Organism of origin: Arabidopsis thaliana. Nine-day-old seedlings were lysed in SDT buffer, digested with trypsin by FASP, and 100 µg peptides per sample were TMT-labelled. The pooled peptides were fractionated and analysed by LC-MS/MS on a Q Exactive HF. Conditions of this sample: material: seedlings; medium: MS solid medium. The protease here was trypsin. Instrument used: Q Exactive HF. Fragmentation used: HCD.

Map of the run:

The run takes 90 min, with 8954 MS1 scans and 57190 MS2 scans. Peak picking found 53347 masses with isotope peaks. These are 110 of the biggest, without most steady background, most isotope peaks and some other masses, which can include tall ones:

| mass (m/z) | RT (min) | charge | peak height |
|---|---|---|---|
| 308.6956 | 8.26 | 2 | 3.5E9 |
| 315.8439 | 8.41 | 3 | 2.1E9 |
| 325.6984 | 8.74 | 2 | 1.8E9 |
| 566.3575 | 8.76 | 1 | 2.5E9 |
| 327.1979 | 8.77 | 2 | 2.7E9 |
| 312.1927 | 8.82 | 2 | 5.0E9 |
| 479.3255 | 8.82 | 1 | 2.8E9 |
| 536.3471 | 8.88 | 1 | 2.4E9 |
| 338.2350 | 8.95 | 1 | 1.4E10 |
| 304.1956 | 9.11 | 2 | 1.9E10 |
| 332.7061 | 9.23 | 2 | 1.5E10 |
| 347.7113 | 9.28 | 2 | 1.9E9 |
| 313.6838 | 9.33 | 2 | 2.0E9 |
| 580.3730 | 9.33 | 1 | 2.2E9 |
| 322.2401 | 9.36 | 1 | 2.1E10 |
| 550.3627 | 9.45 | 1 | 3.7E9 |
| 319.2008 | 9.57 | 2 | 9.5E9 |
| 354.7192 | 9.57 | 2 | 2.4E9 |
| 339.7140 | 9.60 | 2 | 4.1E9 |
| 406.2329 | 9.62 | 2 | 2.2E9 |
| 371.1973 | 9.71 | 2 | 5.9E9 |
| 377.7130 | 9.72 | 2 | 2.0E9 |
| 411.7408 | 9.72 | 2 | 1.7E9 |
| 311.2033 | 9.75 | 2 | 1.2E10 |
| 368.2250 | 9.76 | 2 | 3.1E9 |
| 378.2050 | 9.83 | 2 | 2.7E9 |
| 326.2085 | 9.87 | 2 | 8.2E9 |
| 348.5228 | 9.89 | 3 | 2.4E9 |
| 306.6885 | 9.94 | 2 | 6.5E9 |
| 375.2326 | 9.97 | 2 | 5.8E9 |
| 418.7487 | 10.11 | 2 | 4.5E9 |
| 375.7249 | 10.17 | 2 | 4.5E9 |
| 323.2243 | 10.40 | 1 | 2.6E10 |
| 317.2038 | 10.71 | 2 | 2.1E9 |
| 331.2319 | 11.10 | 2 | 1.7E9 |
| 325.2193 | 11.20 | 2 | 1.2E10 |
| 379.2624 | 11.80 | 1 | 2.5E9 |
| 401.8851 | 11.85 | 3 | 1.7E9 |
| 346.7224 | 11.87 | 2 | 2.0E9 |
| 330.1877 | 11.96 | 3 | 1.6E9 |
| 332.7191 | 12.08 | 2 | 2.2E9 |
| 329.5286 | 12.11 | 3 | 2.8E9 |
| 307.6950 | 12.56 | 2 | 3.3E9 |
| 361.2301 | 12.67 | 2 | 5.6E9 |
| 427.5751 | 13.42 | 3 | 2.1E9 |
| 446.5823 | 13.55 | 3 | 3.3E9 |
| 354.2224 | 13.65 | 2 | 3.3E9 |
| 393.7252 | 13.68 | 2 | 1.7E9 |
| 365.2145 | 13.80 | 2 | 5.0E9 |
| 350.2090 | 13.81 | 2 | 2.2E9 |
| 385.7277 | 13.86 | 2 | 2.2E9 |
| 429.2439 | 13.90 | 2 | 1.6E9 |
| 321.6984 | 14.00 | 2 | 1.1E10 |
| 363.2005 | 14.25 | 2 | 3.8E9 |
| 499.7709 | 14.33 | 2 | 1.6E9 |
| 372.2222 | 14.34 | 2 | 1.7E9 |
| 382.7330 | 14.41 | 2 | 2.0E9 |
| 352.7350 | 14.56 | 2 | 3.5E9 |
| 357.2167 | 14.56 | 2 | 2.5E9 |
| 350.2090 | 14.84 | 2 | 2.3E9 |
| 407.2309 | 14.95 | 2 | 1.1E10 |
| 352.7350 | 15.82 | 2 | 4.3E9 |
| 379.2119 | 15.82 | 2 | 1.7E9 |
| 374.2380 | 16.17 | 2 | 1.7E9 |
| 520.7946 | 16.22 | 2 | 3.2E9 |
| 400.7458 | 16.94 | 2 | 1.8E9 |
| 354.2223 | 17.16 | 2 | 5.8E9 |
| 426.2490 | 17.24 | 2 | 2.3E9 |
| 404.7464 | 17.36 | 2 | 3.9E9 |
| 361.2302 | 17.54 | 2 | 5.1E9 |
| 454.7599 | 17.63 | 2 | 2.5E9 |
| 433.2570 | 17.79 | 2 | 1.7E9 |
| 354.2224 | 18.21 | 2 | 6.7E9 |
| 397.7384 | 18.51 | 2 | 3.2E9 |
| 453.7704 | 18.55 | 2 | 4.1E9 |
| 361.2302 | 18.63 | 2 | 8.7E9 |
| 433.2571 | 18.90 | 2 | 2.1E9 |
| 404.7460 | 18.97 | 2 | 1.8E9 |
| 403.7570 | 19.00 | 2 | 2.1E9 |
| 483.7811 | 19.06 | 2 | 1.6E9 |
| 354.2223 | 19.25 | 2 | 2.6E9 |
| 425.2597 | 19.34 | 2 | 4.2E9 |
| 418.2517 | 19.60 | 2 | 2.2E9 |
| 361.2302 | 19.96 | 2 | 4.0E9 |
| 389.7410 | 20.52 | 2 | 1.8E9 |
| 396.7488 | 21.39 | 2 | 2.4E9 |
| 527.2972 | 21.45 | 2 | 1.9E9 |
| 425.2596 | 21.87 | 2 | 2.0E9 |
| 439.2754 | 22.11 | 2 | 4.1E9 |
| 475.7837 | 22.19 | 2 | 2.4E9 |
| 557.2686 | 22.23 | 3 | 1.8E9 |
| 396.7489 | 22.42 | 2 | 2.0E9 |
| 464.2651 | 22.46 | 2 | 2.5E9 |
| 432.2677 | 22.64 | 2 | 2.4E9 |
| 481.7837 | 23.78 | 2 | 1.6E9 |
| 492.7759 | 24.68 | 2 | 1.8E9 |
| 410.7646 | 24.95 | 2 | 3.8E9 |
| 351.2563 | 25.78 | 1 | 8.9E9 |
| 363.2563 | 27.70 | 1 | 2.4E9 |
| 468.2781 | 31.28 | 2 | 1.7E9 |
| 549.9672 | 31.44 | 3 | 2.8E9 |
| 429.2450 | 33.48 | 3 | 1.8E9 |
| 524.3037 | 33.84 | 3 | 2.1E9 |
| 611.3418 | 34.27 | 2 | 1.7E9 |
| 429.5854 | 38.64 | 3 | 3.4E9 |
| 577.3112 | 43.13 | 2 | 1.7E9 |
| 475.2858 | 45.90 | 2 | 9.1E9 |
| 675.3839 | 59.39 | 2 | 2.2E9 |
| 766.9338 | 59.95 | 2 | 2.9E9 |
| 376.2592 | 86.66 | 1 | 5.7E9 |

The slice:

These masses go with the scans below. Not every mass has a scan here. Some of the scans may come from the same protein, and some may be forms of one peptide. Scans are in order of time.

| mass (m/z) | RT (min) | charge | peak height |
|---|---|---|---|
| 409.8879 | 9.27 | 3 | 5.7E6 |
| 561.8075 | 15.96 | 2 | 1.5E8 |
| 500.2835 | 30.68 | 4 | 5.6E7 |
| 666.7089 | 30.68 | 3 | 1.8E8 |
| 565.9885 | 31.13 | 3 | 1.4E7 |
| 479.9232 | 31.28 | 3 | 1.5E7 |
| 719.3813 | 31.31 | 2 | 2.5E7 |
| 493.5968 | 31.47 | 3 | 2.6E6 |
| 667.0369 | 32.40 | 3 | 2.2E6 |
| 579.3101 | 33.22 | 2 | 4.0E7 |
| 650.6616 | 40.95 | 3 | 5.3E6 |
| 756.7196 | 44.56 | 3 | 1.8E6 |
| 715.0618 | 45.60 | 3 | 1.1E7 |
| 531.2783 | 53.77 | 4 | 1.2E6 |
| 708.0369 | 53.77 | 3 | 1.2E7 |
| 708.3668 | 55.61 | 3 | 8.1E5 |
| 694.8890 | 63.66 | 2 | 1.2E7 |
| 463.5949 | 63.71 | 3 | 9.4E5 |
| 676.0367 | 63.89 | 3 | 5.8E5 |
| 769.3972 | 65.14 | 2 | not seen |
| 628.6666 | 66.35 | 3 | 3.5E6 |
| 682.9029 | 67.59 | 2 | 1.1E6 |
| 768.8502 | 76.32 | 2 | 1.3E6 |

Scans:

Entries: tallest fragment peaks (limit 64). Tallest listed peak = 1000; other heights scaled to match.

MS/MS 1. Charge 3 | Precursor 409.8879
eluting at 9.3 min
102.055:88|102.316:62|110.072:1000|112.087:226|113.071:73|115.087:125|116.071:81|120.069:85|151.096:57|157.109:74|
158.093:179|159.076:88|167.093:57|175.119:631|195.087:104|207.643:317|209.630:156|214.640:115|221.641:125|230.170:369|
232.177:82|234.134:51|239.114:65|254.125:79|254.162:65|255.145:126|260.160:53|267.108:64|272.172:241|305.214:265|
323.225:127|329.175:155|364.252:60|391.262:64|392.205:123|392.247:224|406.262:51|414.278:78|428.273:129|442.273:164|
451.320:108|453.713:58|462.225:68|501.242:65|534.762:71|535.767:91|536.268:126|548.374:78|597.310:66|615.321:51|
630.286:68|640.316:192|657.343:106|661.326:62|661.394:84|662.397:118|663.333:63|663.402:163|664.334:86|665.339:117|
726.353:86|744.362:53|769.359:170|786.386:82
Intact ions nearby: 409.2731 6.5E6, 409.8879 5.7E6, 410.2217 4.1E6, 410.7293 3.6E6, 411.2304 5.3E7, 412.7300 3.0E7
Likeliest peptide: [TMTpro]-HEGGDRPR
Conf.: 98%
Ions assigned: immonium E = 102.055; immonium H = 110.072; immonium R-NH3 = 112.087; y1-H2O = 157.109; y1-NH3 = 158.093; y1 = 175.119; y3²⁺ = 214.640; b1²⁺ = 221.641; y2-H2O = 254.162; y2-NH3 = 255.145; y2 = 272.172; cleaved tag = 305.214; y6²⁺ = 329.175; a1 = 414.278; y3 = 428.273; b1 = 442.273; y6-NH3 = 640.316; y6 = 657.343; y7-NH3 = 769.359; y7 = 786.386

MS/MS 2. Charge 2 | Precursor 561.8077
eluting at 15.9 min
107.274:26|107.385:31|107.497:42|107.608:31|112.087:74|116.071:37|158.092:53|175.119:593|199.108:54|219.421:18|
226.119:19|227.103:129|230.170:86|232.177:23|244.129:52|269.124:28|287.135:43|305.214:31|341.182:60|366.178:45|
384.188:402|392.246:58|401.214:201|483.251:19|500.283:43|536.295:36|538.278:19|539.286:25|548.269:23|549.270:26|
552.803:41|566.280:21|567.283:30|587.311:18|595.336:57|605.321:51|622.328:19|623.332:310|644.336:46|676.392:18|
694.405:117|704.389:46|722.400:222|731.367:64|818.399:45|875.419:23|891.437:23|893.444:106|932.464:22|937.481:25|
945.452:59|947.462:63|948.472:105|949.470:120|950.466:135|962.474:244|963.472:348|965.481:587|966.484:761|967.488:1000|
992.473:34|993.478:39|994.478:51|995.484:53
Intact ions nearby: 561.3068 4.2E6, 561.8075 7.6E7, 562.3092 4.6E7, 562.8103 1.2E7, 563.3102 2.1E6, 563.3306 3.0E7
Likeliest peptide: [TMTpro]-SSGSVPER
Conf.: 99%
Ions assigned: immonium R-NH3 = 112.087; y1-NH3 = 158.092; y1 = 175.119; internal GSV-H2O = 226.119; internal GSV = 244.129; y2-NH3 = 287.135; cleaved tag = 305.214; internal GSVP = 341.182; y3-NH3 = 384.188; b1 = 392.246; y3 = 401.214; y4-NH3 = 483.251; y4 = 500.283; b3 = 536.295; p-H2O²⁺ = 552.803; y5 = 587.311; a4 = 595.336; b4-H2O = 605.321; b4 = 623.332; y6 = 644.336; a5 = 694.405; b5-H2O = 704.389; b5 = 722.400; y7 = 731.367

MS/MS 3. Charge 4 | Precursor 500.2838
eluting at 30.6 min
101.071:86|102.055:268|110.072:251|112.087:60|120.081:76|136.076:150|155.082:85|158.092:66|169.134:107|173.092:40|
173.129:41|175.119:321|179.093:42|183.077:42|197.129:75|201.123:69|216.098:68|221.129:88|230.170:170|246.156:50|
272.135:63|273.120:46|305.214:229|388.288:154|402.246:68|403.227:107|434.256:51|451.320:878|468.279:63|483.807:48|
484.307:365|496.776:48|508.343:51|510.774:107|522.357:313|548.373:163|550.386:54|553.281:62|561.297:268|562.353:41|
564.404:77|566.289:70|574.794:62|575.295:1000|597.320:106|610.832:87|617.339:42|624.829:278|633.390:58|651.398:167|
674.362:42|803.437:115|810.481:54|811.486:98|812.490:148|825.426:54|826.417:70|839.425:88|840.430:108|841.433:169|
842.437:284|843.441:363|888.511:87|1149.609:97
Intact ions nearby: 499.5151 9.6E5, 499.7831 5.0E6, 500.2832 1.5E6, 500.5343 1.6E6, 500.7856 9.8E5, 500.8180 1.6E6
Likeliest peptide: [TMTpro]-RTQDGGTEVVEAK[TMTpro]
Conf.: 99%
Ions assigned: immonium Q = 101.071; immonium E = 102.055; immonium R-NH3 = 112.087; internal GGT = 216.098; cleaved tag = 305.214; b4²⁺ = 403.227; y1 = 451.320; b7²⁺ = 510.774; y2 = 522.357; b8-H2O²⁺ = 566.289; b8²⁺ = 575.295; b9²⁺ = 624.829; y3-H2O = 633.390; y3 = 651.398; b10²⁺ = 674.362

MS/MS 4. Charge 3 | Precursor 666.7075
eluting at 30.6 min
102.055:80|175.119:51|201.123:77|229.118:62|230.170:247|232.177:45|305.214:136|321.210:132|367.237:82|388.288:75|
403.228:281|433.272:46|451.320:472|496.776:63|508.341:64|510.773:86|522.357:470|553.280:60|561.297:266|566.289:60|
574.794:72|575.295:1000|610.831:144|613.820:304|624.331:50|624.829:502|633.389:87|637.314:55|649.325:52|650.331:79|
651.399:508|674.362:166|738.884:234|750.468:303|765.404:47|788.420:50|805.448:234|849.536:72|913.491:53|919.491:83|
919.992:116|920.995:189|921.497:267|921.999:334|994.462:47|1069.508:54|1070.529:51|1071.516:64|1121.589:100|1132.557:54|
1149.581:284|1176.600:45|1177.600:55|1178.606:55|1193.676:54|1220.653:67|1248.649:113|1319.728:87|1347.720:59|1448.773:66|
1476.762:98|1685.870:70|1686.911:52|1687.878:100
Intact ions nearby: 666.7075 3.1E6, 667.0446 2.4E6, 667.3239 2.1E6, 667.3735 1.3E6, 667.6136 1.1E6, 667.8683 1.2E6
The same neutral mass as scan 3, in a different charge state and at about the same time. Shared peaks include scan 3's b4²⁺, b7²⁺, b8²⁺, b9²⁺, b10²⁺, y1, y2 and y3.
Likeliest peptide: [TMTpro]-RTQDGGTEVVEAK[TMTpro]
Conf.: 99%
Ions assigned: immonium E = 102.055; internal EV-CO = 201.123; internal EV = 229.118; cleaved tag = 305.214; b4²⁺ = 403.228; y1 = 451.320; b7²⁺ = 510.773; y2 = 522.357; b8-H2O²⁺ = 566.289; b8²⁺ = 575.295; b9²⁺ = 624.829; y3-H2O = 633.389; y3 = 651.399; b10²⁺ = 674.362; b11²⁺ = 738.884; y4 = 750.468; b12-H2O²⁺ = 765.404; b4-NH3 = 788.420; b4 = 805.448; y5 = 849.536; b6 = 919.491; a8 = 1121.589; b8-NH3 = 1132.557; b8 = 1149.581; y9 = 1193.676; a9 = 1220.653; b9 = 1248.649; a10 = 1319.728; b10 = 1347.720; a11 = 1448.773; b11 = 1476.762

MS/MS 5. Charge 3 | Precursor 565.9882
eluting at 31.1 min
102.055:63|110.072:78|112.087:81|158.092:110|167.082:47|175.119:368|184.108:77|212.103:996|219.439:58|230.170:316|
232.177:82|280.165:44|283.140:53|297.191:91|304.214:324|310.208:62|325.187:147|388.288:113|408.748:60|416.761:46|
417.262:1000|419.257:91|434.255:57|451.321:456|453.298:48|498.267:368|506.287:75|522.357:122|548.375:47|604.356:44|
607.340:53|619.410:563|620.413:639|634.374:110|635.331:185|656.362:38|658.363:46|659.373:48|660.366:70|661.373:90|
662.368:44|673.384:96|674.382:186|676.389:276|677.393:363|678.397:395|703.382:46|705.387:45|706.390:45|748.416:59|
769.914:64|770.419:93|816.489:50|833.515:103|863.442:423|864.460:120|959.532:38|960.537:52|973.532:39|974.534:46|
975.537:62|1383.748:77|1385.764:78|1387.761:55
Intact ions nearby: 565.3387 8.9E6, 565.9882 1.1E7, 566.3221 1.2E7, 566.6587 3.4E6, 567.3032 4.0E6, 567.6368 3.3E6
Likeliest peptide: [TMTpro]-NSELDPEK[TMTpro]R
Conf.: 99%
Ions assigned: immonium E = 102.055; immonium R-NH3 = 112.087; y1-NH3 = 158.092; y1 = 175.119; y2²⁺ = 304.214; y4-NH3²⁺ = 408.748; y4²⁺ = 417.262; b1 = 419.257; b2 = 506.287; a3 = 607.340; b3 = 635.331; b4 = 748.416; y4-NH3 = 816.489; y4 = 833.515; b5 = 863.442

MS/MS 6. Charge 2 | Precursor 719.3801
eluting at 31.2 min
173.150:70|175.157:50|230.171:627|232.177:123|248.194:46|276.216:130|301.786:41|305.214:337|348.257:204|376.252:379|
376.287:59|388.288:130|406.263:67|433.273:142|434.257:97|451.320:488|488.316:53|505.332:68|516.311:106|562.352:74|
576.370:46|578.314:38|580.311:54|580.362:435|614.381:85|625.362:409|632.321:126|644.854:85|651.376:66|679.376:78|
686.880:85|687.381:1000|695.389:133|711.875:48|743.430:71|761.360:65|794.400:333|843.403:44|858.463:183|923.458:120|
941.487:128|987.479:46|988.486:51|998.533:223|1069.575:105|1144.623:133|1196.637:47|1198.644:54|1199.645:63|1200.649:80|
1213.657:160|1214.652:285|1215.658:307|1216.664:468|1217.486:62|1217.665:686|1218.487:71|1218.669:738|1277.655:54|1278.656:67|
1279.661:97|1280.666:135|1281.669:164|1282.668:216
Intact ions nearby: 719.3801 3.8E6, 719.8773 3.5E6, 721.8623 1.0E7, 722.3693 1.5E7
Likeliest peptide: [TMTpro]-AGM[Oxidation]YDEK[TMTpro]
Conf.: 99%
Ions assigned: cleaved tag = 305.214; a1 = 348.257; b1 = 376.252; b2 = 433.273; y1 = 451.320; b3-CH4SO = 516.311; y2-H2O = 562.352; b3 = 580.311; y2 = 580.362; b4-CH4SO = 679.376; p-CH4SO²⁺ = 687.381; y3 = 695.389; b5-CH4SO = 794.400; y5-CH4SO = 941.487; y5-H2O = 987.479; y5-H2O isotope = 988.486

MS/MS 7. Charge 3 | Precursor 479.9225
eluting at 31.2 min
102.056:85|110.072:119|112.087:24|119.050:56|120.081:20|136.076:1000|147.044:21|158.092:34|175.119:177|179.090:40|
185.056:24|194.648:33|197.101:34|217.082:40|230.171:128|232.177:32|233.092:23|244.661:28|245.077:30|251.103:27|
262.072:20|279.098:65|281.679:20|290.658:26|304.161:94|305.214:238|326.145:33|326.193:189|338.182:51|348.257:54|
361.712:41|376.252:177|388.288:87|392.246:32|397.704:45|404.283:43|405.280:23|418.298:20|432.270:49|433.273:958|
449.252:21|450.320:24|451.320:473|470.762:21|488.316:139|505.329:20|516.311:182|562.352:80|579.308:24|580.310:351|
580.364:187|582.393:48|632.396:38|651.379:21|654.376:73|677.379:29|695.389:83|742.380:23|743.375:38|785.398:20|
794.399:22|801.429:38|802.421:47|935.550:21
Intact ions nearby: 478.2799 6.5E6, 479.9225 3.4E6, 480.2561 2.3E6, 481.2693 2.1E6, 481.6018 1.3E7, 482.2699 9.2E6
Same neutral mass as scan 6, at another charge and at about the same time. Shared peaks include that scan's b1, b2, b3, y1, y2 and y3.
Likeliest peptide: [TMTpro]-AGM[Oxidation]YDEK[TMTpro]
Conf.: 99%
Ions assigned: immonium E = 102.056; immonium Y = 136.076; internal DE-CO = 217.082; internal DE = 245.077; internal YD-CO = 251.103; internal YD = 279.098; y2-H2O²⁺ = 281.679; cleaved tag = 305.214; a1 = 348.257; b1 = 376.252; a2 = 405.280; b2 = 433.273; y1 = 451.320; b3-CH4SO = 516.311; y2-H2O = 562.352; b3 = 580.310; y2 = 580.364; y3-H2O = 677.379; y3 = 695.389; b4 = 743.375; b5-CH4SO = 794.399

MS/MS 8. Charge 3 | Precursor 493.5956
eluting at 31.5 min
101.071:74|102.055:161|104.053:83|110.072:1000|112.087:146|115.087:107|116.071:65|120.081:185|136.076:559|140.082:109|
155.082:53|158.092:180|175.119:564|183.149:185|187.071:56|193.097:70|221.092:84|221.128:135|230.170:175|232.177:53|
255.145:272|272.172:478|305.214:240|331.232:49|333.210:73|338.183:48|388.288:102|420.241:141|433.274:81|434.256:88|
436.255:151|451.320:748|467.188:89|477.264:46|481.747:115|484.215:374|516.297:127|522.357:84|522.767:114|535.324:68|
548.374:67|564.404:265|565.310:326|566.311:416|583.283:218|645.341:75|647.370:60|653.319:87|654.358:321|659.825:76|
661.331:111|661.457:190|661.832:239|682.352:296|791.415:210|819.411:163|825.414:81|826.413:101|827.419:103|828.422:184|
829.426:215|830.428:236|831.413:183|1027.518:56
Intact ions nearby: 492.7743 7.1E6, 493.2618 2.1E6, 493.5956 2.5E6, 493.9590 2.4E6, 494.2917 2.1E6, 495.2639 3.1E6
Likeliest peptide: [TMTpro]-EGRGEELMPR isolated at M+1
Conf.: 99%
Ions assigned: immonium E = 102.055; immonium M = 104.053; immonium R-NH3 = 112.087; y1-NH3 = 158.092; y1 = 175.119; y2-NH3 = 255.145; y2 = 272.172; cleaved tag = 305.214; b1 = 434.256; b6²⁺ = 481.747; y4 = 516.297; y9²⁺ = 522.767; y5 = 645.341

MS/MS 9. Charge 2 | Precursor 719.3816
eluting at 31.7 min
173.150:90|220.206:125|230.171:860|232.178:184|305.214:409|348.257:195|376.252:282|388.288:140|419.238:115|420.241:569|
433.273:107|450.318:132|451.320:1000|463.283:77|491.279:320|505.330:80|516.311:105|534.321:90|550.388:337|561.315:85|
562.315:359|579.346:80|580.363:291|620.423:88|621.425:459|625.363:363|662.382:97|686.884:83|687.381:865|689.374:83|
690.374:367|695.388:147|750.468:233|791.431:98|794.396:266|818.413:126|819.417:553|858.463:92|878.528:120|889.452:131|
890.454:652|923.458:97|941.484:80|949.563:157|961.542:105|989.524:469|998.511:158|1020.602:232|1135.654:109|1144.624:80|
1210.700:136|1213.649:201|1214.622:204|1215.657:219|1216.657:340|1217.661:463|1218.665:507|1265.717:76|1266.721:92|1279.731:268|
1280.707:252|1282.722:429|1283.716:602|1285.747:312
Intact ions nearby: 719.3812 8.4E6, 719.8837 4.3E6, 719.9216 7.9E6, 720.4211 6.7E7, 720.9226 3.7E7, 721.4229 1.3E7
Same neutral mass as scan 7, in a different charge state and at about the same time. The peaks in common include that scan's b1, b2, y1, y2 and y3.
Likeliest peptide: [TMTpro]-AGM[Oxidation]YDEK[TMTpro]
Conf.: 90%
Ions assigned: cleaved tag = 305.214; a1 = 348.257; b1 = 376.252; b2 = 433.273; y1 = 451.320; b3-CH4SO = 516.311; y2 = 580.363; p-CH4SO²⁺ = 687.381; y3 = 695.388; b5-CH4SO = 794.396; y5-CH4SO = 941.484; y6-CH4SO = 998.511

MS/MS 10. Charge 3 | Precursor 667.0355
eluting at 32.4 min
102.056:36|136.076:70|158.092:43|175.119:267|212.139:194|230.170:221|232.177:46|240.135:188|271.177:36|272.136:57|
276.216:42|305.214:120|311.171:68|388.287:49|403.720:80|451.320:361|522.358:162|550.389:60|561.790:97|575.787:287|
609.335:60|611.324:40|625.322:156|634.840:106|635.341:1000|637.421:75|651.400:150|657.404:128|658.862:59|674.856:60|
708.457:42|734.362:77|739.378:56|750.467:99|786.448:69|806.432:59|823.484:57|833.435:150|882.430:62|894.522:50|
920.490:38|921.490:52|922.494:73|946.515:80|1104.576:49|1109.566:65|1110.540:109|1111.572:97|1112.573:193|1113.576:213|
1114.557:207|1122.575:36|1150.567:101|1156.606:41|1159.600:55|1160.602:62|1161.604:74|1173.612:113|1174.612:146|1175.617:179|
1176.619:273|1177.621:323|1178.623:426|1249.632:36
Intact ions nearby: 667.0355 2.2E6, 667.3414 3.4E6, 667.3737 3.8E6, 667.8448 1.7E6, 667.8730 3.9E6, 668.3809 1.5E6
Compared with scan 3, the neutral mass is about 0.98 Da heavier. Recurring here: scan 3's y1, y2 and y3. Moved by the same mass, divided by the ion's charge: that scan's b4²⁺ to 403.720, b8²⁺ to 575.787, b9²⁺ to 625.322, b10²⁺ to 674.856.
Likeliest peptide: [TMTpro]-RTQ[Deamidated]DGGTEVVEAK[TMTpro]
Conf.: 95%
Ions assigned: immonium E = 102.056; cleaved tag = 305.214; b4²⁺ = 403.720; y1 = 451.320; y2 = 522.358; b8²⁺ = 575.787; b9²⁺ = 625.322; y3 = 651.400; b10²⁺ = 674.856; b11²⁺ = 739.378; y4 = 750.467; b4 = 806.432; a8 = 1122.575; b8 = 1150.567; b9 = 1249.632

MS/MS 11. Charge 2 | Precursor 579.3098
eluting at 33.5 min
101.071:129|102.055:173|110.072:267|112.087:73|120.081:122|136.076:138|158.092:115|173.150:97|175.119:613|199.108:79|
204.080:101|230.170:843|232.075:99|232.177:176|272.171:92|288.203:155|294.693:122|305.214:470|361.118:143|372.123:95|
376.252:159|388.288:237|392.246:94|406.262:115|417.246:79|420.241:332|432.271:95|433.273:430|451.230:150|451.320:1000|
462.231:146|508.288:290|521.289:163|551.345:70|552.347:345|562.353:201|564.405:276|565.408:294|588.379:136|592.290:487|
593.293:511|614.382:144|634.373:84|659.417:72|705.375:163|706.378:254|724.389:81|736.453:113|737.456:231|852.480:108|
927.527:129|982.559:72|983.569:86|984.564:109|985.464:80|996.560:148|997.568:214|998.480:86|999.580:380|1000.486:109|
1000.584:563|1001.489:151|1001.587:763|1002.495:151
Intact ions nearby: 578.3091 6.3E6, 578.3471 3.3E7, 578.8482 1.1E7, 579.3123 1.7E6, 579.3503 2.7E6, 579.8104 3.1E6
Likeliest peptide: not identified

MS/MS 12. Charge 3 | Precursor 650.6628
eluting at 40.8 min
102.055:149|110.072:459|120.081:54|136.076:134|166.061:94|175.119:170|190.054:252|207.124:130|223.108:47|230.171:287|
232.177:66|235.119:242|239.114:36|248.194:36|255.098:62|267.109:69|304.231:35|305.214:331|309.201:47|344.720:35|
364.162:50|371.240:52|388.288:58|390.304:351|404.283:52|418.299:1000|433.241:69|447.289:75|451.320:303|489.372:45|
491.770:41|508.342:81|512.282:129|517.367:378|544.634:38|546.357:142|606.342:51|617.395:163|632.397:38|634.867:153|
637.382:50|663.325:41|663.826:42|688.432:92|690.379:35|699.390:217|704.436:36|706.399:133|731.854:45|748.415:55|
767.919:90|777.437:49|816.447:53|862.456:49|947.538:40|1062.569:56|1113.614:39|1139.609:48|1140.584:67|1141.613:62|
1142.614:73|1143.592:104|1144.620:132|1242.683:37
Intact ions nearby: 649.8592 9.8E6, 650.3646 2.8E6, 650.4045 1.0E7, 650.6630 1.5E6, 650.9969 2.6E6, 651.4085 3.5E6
Likeliest peptide: [Acetyl]-M[Oxidation]EPHEAETFVNK[TMTpro]R
Conf.: 99%
Ions assigned: immonium E = 102.055; immonium H = 110.072; immonium F = 120.081; y1 = 175.119; b1 = 190.054; b2-CH4SO = 255.098; cleaved tag = 305.214; y10³⁺ = 512.282; y11³⁺ = 544.634; y8²⁺ = 634.867; y9-H2O²⁺ = 690.379; y9²⁺ = 699.390; y3-NH3 = 704.436; y10²⁺ = 767.919; y11²⁺ = 816.447

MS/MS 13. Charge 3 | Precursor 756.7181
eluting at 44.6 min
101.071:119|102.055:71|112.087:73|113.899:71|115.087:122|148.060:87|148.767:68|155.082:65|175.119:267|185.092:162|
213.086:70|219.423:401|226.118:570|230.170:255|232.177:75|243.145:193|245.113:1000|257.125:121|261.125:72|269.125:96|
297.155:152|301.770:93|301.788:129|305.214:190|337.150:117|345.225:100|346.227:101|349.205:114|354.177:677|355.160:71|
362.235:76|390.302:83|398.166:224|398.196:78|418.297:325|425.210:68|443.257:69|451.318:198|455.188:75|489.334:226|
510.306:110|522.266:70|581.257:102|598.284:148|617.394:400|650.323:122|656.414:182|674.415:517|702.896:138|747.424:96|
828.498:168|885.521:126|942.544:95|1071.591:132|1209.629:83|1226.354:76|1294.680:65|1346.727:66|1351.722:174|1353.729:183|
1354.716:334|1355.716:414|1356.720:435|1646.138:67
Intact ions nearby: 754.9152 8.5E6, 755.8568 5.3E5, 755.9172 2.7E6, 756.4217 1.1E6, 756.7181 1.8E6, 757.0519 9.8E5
Likeliest peptide: [TMTpro]-LAQGPGGGETTTPAGAPQQPE
Conf.: 99%
Ions assigned: immonium Q = 101.071; immonium E = 102.055; y1 = 148.060; internal PAG = 226.118; y2 = 245.113; internal AQG = 257.125; internal GPGG = 269.125; internal APQ = 297.155; cleaved tag = 305.214; internal PQQ = 354.177; y3-H2O = 355.160; a1 = 390.302; internal PGGGE = 398.166; b1 = 418.297; b2 = 489.334; internal PAGAPQ = 522.266; y5-NH3 = 581.257; y5 = 598.284; b3 = 617.394; b4-H2O = 656.414; b4 = 674.415; b6 = 828.498; b7 = 885.521; b8 = 942.544; b9 = 1071.591; b12-H2O = 1356.720

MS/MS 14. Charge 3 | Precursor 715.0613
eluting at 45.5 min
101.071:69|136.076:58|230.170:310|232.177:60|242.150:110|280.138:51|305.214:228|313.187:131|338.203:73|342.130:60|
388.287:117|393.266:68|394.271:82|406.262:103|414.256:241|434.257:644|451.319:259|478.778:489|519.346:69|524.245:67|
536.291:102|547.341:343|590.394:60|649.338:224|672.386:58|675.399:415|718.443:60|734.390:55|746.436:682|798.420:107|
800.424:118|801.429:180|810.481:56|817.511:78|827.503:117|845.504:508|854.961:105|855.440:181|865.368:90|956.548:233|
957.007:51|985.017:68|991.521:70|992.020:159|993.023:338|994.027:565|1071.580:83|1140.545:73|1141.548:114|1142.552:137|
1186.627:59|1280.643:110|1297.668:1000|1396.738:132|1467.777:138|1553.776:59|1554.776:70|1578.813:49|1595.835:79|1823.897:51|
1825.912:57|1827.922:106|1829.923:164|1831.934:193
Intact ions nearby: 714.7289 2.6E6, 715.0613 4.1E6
Likeliest peptide: [TMTpro]-EIQAVPEDEGYRK[TMTpro] isolated at M+1
Conf.: 99%
Ions assigned: immonium Q = 101.071; immonium Y = 136.076; internal IQ = 242.150; cleaved tag = 305.214; internal IQA = 313.187; internal PED = 342.130; a1 = 406.262; y4²⁺ = 414.256; b1 = 434.257; y1 = 451.319; y5²⁺ = 478.778; a2 = 519.346; y6²⁺ = 536.291; b2 = 547.341; y2-NH3 = 590.394; y8²⁺ = 649.338; b3 = 675.399; a4 = 718.443; y10²⁺ = 734.390; b4 = 746.436; y11²⁺ = 798.420; y4-NH3 = 810.481; a5 = 817.511; y4 = 827.503; b5 = 845.504; y12²⁺ = 854.961; y5 = 956.548; p²⁺ = 1071.580; b8 = 1186.627; y8-NH3 = 1280.643; y8 = 1297.668; y9 = 1396.738; y10 = 1467.777; y11-NH3 = 1578.813; y11 = 1595.835

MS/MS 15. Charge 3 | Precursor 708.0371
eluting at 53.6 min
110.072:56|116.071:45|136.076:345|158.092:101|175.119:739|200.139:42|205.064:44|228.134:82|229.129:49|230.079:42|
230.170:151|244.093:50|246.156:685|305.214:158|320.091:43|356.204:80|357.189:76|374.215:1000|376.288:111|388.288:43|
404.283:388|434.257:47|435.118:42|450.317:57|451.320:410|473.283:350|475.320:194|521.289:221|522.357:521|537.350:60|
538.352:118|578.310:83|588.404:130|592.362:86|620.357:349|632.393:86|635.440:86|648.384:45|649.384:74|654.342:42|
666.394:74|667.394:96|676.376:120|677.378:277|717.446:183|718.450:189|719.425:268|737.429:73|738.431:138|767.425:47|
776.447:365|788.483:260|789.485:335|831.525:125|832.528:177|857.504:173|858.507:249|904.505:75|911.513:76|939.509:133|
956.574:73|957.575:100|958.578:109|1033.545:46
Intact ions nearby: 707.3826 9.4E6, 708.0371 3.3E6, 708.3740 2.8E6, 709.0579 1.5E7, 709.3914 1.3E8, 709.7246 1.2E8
Likeliest peptide: [TMTpro]-SEVVGYM[Oxidation]GDDNLAK[TMTpro]
Conf.: 99%
Ions assigned: immonium Y = 136.076; cleaved tag = 305.214; internal M[Oxidation]GD = 320.091; internal M[Oxidation]GDD = 435.118; y1 = 451.320; b2 = 521.289; y2 = 522.357; a3 = 592.362; b3 = 620.357; y3 = 635.440; b4 = 719.425; b5 = 776.447; a6 = 911.513; b6 = 939.509

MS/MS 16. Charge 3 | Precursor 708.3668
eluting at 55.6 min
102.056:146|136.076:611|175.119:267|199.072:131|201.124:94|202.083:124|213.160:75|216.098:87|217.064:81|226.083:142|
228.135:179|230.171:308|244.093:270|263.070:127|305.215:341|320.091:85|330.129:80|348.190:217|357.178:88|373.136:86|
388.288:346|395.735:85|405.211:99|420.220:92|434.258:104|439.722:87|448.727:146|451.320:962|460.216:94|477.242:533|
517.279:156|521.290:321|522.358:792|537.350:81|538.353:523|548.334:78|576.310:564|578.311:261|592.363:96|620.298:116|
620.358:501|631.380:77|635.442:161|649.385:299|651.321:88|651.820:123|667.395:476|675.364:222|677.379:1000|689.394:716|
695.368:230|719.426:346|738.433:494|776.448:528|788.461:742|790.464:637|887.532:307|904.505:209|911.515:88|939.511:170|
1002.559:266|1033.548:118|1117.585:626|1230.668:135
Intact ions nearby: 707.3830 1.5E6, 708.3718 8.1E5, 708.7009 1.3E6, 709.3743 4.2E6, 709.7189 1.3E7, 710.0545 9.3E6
Relative to scan 15, the neutral mass is about 0.99 Da heavier. The peaks in common include scan 15's b2, b3, b4, b5, b6, y1, y2 and y3.
Likeliest peptide: [TMTpro]-SEVVGYM[Oxidation]GDDN[Deamidated]LAK[TMTpro]
Conf.: 80%
Alternative assignments: [TMTpro]-SEVVGYM[Oxidation]GDDNLAK[TMTpro] isolated at M+1, probability 15%
Ions assigned, assuming the first: immonium E = 102.056; immonium Y = 136.076; cleaved tag = 305.215; internal M[Oxidation]GD = 320.091; y1 = 451.320; b2 = 521.290; y2 = 522.358; a3 = 592.363; b3 = 620.358; y3 = 635.442; b4 = 719.426; b5 = 776.448; a6 = 911.515; b6 = 939.511

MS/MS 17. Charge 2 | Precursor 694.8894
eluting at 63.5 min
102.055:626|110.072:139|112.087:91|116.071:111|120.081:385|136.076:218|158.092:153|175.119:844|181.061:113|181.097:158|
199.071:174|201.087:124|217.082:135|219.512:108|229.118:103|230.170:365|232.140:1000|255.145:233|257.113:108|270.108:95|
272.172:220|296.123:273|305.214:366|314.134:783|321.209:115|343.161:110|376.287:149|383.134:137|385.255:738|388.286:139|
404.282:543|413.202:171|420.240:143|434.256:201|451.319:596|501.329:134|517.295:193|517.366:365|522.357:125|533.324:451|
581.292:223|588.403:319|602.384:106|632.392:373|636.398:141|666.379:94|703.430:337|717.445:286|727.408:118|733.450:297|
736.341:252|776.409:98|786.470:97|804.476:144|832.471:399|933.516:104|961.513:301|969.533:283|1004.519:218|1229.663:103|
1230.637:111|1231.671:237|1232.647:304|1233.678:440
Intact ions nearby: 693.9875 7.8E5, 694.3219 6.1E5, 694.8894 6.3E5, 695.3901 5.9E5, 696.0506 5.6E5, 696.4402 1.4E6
Likeliest peptide: [TMTpro]-DIENLDLPR
Conf.: 99%
Ions assigned: immonium E = 102.055; immonium R-NH3 = 112.087; y1-NH3 = 158.092; y1 = 175.119; y2-NH3 = 255.145; y2 = 272.172; cleaved tag = 305.214; internal NLD = 343.161; y3 = 385.255; b1 = 420.240; b2 = 533.324; y6 = 727.408; b4 = 776.409; y8 = 969.533; b6 = 1004.519

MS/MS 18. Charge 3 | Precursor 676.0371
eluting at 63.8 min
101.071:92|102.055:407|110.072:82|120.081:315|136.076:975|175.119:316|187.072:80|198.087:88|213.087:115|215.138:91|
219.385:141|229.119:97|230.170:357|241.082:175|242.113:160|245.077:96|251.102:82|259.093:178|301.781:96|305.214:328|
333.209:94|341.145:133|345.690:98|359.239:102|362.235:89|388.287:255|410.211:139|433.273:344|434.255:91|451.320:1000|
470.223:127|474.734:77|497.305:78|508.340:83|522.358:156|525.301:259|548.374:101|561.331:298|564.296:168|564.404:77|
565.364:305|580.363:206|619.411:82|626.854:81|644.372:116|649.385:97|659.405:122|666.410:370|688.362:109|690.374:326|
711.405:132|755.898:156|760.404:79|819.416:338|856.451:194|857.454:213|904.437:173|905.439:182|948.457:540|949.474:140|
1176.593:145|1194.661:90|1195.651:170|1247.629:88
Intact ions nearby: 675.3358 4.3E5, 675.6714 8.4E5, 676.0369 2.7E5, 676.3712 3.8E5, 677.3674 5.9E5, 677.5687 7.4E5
Likeliest peptide: [TMTpro]-QQEEELDALTNK[TMTpro]
Conf.: 99%
Ions assigned: immonium Q = 101.071; immonium E = 102.055; cleaved tag = 305.214; b1 = 433.273; y1 = 451.320; b2 = 561.331; y2 = 565.364; y3-NH3 = 649.385; y3 = 666.410; b3 = 690.374; b4 = 819.416; b5 = 948.457
Further peaks fit a co-eluting peptide: [TMTpro]-GYYTDYTPDQIVER (3+, m/z 675.34): y1 = 175.119; b2 = 525.301; y5 = 644.372; b3 = 688.362; y7 = 856.451; b5 = 904.437

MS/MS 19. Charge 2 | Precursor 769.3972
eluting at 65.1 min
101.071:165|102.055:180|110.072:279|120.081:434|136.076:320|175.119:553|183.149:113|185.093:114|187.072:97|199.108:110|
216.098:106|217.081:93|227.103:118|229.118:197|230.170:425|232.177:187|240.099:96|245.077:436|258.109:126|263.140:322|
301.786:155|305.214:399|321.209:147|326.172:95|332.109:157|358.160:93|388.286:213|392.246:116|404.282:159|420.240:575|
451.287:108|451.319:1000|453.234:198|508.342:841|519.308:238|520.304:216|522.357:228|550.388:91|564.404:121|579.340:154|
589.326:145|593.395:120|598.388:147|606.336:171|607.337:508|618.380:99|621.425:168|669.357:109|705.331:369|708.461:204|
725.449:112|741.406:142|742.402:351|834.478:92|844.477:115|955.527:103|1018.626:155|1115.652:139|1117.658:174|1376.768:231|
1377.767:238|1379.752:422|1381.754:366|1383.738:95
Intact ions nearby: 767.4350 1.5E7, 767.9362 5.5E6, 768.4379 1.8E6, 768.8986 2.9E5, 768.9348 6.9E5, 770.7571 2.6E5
Likeliest peptide: not identified

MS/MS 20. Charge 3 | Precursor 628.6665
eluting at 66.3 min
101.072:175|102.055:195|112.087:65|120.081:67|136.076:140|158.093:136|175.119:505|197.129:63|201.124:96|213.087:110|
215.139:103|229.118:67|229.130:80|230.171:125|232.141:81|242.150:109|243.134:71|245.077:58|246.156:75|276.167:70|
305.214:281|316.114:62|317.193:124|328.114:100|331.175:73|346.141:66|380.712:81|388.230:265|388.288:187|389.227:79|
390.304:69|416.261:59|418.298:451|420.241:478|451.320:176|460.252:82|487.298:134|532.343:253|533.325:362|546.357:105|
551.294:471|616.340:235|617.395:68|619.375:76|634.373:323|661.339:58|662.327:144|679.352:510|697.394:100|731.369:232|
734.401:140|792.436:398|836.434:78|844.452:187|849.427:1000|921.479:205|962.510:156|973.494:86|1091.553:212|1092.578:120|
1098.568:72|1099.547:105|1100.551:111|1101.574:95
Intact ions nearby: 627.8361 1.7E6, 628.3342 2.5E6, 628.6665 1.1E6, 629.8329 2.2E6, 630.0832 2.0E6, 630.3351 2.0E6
Likeliest peptide: [TMTpro]-LNSDDLEIQYAAAR isolated at M+1
Conf.: 99%
Ions assigned: immonium Q = 101.072; immonium E = 102.055; immonium R-NH3 = 112.087; immonium Y = 136.076; y1-NH3 = 158.093; y1 = 175.119; internal DL-CO = 201.124; internal LE-CO = 215.139; internal DL = 229.118; y2-NH3 = 229.130; internal IQ = 242.150; internal LE = 243.134; y2 = 246.156; cleaved tag = 305.214; y3 = 317.193; y4 = 388.230; a1 = 390.304; b1 = 418.298; b2 = 532.343; y5 = 551.294; b3 = 619.375; y6-NH3 = 662.327; y6 = 679.352; b4 = 734.401; y7 = 792.436; b5 = 849.427; y8 = 921.479; b6 = 962.510; b7 = 1091.553

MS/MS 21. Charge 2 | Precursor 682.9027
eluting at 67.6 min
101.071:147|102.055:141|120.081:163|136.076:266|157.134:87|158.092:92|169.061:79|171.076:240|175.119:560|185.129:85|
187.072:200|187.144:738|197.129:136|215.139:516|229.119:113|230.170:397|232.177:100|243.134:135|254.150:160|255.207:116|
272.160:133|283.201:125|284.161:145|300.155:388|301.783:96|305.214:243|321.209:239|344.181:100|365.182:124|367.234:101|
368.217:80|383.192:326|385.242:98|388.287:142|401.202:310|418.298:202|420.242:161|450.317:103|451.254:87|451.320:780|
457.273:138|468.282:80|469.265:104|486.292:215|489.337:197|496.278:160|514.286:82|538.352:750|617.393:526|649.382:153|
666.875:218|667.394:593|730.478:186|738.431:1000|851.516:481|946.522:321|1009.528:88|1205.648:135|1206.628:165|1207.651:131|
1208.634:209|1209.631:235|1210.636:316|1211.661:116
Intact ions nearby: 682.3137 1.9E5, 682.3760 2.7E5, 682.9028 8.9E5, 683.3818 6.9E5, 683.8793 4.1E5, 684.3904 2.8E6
Likeliest peptide: TLEGLIAESK[TMTpro]
Conf.: 99%
Ions assigned: immonium E = 102.055; internal IA-CO = 157.134; internal EG-H2O = 169.061; internal IA = 185.129; internal EG = 187.072; a2 = 187.144; b2-H2O = 197.129; b2 = 215.139; internal LE = 243.134; internal LEG = 300.155; cleaved tag = 305.214; b3 = 344.181; b4-H2O = 383.192; b4 = 401.202; y1 = 451.320; a5 = 486.292; b5-H2O = 496.278; b5 = 514.286; y2 = 538.352; y3-H2O = 649.382; y3 = 667.394; y4 = 738.431; y5 = 851.516

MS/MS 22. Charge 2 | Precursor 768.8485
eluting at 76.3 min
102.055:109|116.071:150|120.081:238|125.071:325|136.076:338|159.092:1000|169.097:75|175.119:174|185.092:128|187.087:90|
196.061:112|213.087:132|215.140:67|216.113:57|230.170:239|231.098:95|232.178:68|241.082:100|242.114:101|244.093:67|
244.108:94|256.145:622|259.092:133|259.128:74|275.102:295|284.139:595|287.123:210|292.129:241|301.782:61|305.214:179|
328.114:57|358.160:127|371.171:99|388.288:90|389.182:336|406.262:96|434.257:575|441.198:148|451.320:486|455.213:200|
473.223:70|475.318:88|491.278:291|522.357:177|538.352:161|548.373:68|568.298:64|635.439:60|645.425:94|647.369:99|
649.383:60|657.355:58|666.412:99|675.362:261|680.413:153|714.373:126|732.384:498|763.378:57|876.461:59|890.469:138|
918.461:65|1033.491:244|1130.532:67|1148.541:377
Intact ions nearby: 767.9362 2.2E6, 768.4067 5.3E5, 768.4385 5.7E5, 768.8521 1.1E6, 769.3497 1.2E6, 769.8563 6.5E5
Likeliest peptide: [TMTpro]-EGPSGWDDPWS
Conf.: 95%
Ions assigned: immonium E = 102.055; immonium W = 159.092; internal GPS = 242.114; y2 = 292.129; cleaved tag = 305.214; internal DDP = 328.114; y3-H2O = 371.171; y3 = 389.182; a1 = 406.262; b1 = 434.257; b2 = 491.278; a4 = 647.369; b4-H2O = 657.355; b4 = 675.362; b5-H2O = 714.373; b5 = 732.384; a6 = 890.469; b6 = 918.461; b7 = 1033.491

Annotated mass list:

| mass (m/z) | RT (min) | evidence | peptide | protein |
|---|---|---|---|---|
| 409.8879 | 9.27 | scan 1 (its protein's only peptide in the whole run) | [TMTpro]-HEGGDRPR | RPS10C (rests on one peptide) |
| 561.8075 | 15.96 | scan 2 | [TMTpro]-SSGSVPER | At1g53240 |
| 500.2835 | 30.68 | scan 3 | [TMTpro]-RTQDGGTEVVEAK[TMTpro] | At1g53240 (or a close relative) |
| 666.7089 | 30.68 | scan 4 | [TMTpro]-RTQDGGTEVVEAK[TMTpro] | At1g53240 (or a close relative) |
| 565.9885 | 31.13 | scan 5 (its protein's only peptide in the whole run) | [TMTpro]-NSELDPEK[TMTpro]R | LHCB4.3 (rests on one peptide) |
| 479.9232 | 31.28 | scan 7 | [TMTpro]-AGM[Oxidation]YDEK[TMTpro] | At1g53240 |
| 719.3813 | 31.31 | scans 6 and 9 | [TMTpro]-AGM[Oxidation]YDEK[TMTpro] | At1g53240 |
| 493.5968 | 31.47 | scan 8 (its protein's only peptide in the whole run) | [TMTpro]-EGRGEELMPR isolated at M+1 | hypothetical protein (A0A7G2F9Q3) (rests on one peptide) |
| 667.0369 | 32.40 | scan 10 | [TMTpro]-RTQ[Deamidated]DGGTEVVEAK[TMTpro] | At1g53240 (or a close relative) |
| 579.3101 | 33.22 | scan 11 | unassigned | - |
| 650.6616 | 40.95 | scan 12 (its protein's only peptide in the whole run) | [Acetyl]-M[Oxidation]EPHEAETFVNK[TMTpro]R | PIP (rests on one peptide) |
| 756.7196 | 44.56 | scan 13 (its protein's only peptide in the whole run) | [TMTpro]-LAQGPGGGETTTPAGAPQQPE | RPL19B (rests on one peptide) |
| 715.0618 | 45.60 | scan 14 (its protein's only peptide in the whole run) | [TMTpro]-EIQAVPEDEGYRK[TMTpro] isolated at M+1 | At5g52840 (rests on one peptide) |
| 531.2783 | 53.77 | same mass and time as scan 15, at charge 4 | [TMTpro]-SEVVGYM[Oxidation]GDDNLAK[TMTpro] | At1g53240 |
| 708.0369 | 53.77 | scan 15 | [TMTpro]-SEVVGYM[Oxidation]GDDNLAK[TMTpro] | At1g53240 |
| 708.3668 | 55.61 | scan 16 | [TMTpro]-SEVVGYM[Oxidation]GDDN[Deamidated]LAK[TMTpro] (uncertain) | At1g53240 |
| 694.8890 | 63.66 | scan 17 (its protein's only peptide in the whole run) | [TMTpro]-DIENLDLPR | GLCNAC1PUT1 (or a close relative) (rests on one peptide) |
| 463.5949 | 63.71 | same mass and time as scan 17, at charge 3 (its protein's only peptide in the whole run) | [TMTpro]-DIENLDLPR | GLCNAC1PUT1 (or a close relative) (rests on one peptide) |
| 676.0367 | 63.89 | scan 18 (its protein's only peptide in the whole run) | [TMTpro]-QQEEELDALTNK[TMTpro] | KMS2 (rests on one peptide) |
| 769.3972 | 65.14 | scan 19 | unassigned | - |
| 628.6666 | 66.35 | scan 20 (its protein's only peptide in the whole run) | [TMTpro]-LNSDDLEIQYAAAR isolated at M+1 | PIP (rests on one peptide) |
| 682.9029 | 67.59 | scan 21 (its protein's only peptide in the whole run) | TLEGLIAESK[TMTpro] | At5g52840 (rests on one peptide) |
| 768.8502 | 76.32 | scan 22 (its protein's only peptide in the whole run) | [TMTpro]-EGPSGWDDPWS | hypothetical protein (A0A7G2F9Q3) (rests on one peptide) |

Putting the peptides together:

- Scans 2, 3, 4, 6, 7, 9, 10, 15 and 16: 4 peptides of Malate dehydrogenase 1, mitochondrial (At1g53240, Q9ZP06). These scans cover residues 23-30, 80-93, 163-169 and 234-246 of its 341 residues. 1 of the peptides could also come from a close relative.
- Scans 8 and 22: 2 peptides of hypothetical protein (AT9943_LOCUS19533, A0A7G2F9Q3). These scans cover residues 234-243 and 369-379 of its 379 residues.
- Scans 12 and 20: 2 peptides of Proline iminopeptidase (PIP, P93732). These scans cover residues 52-64 and 245-258 of its 380 residues.
- Scans 14 and 21: 2 peptides of Probable NADH dehydrogenase [ubiquinone] 1 alpha subcomplex subunit 5, mitochondrial (At5g52840, Q9FLX7). These scans cover residues 43-55 and 145-154 of its 169 residues.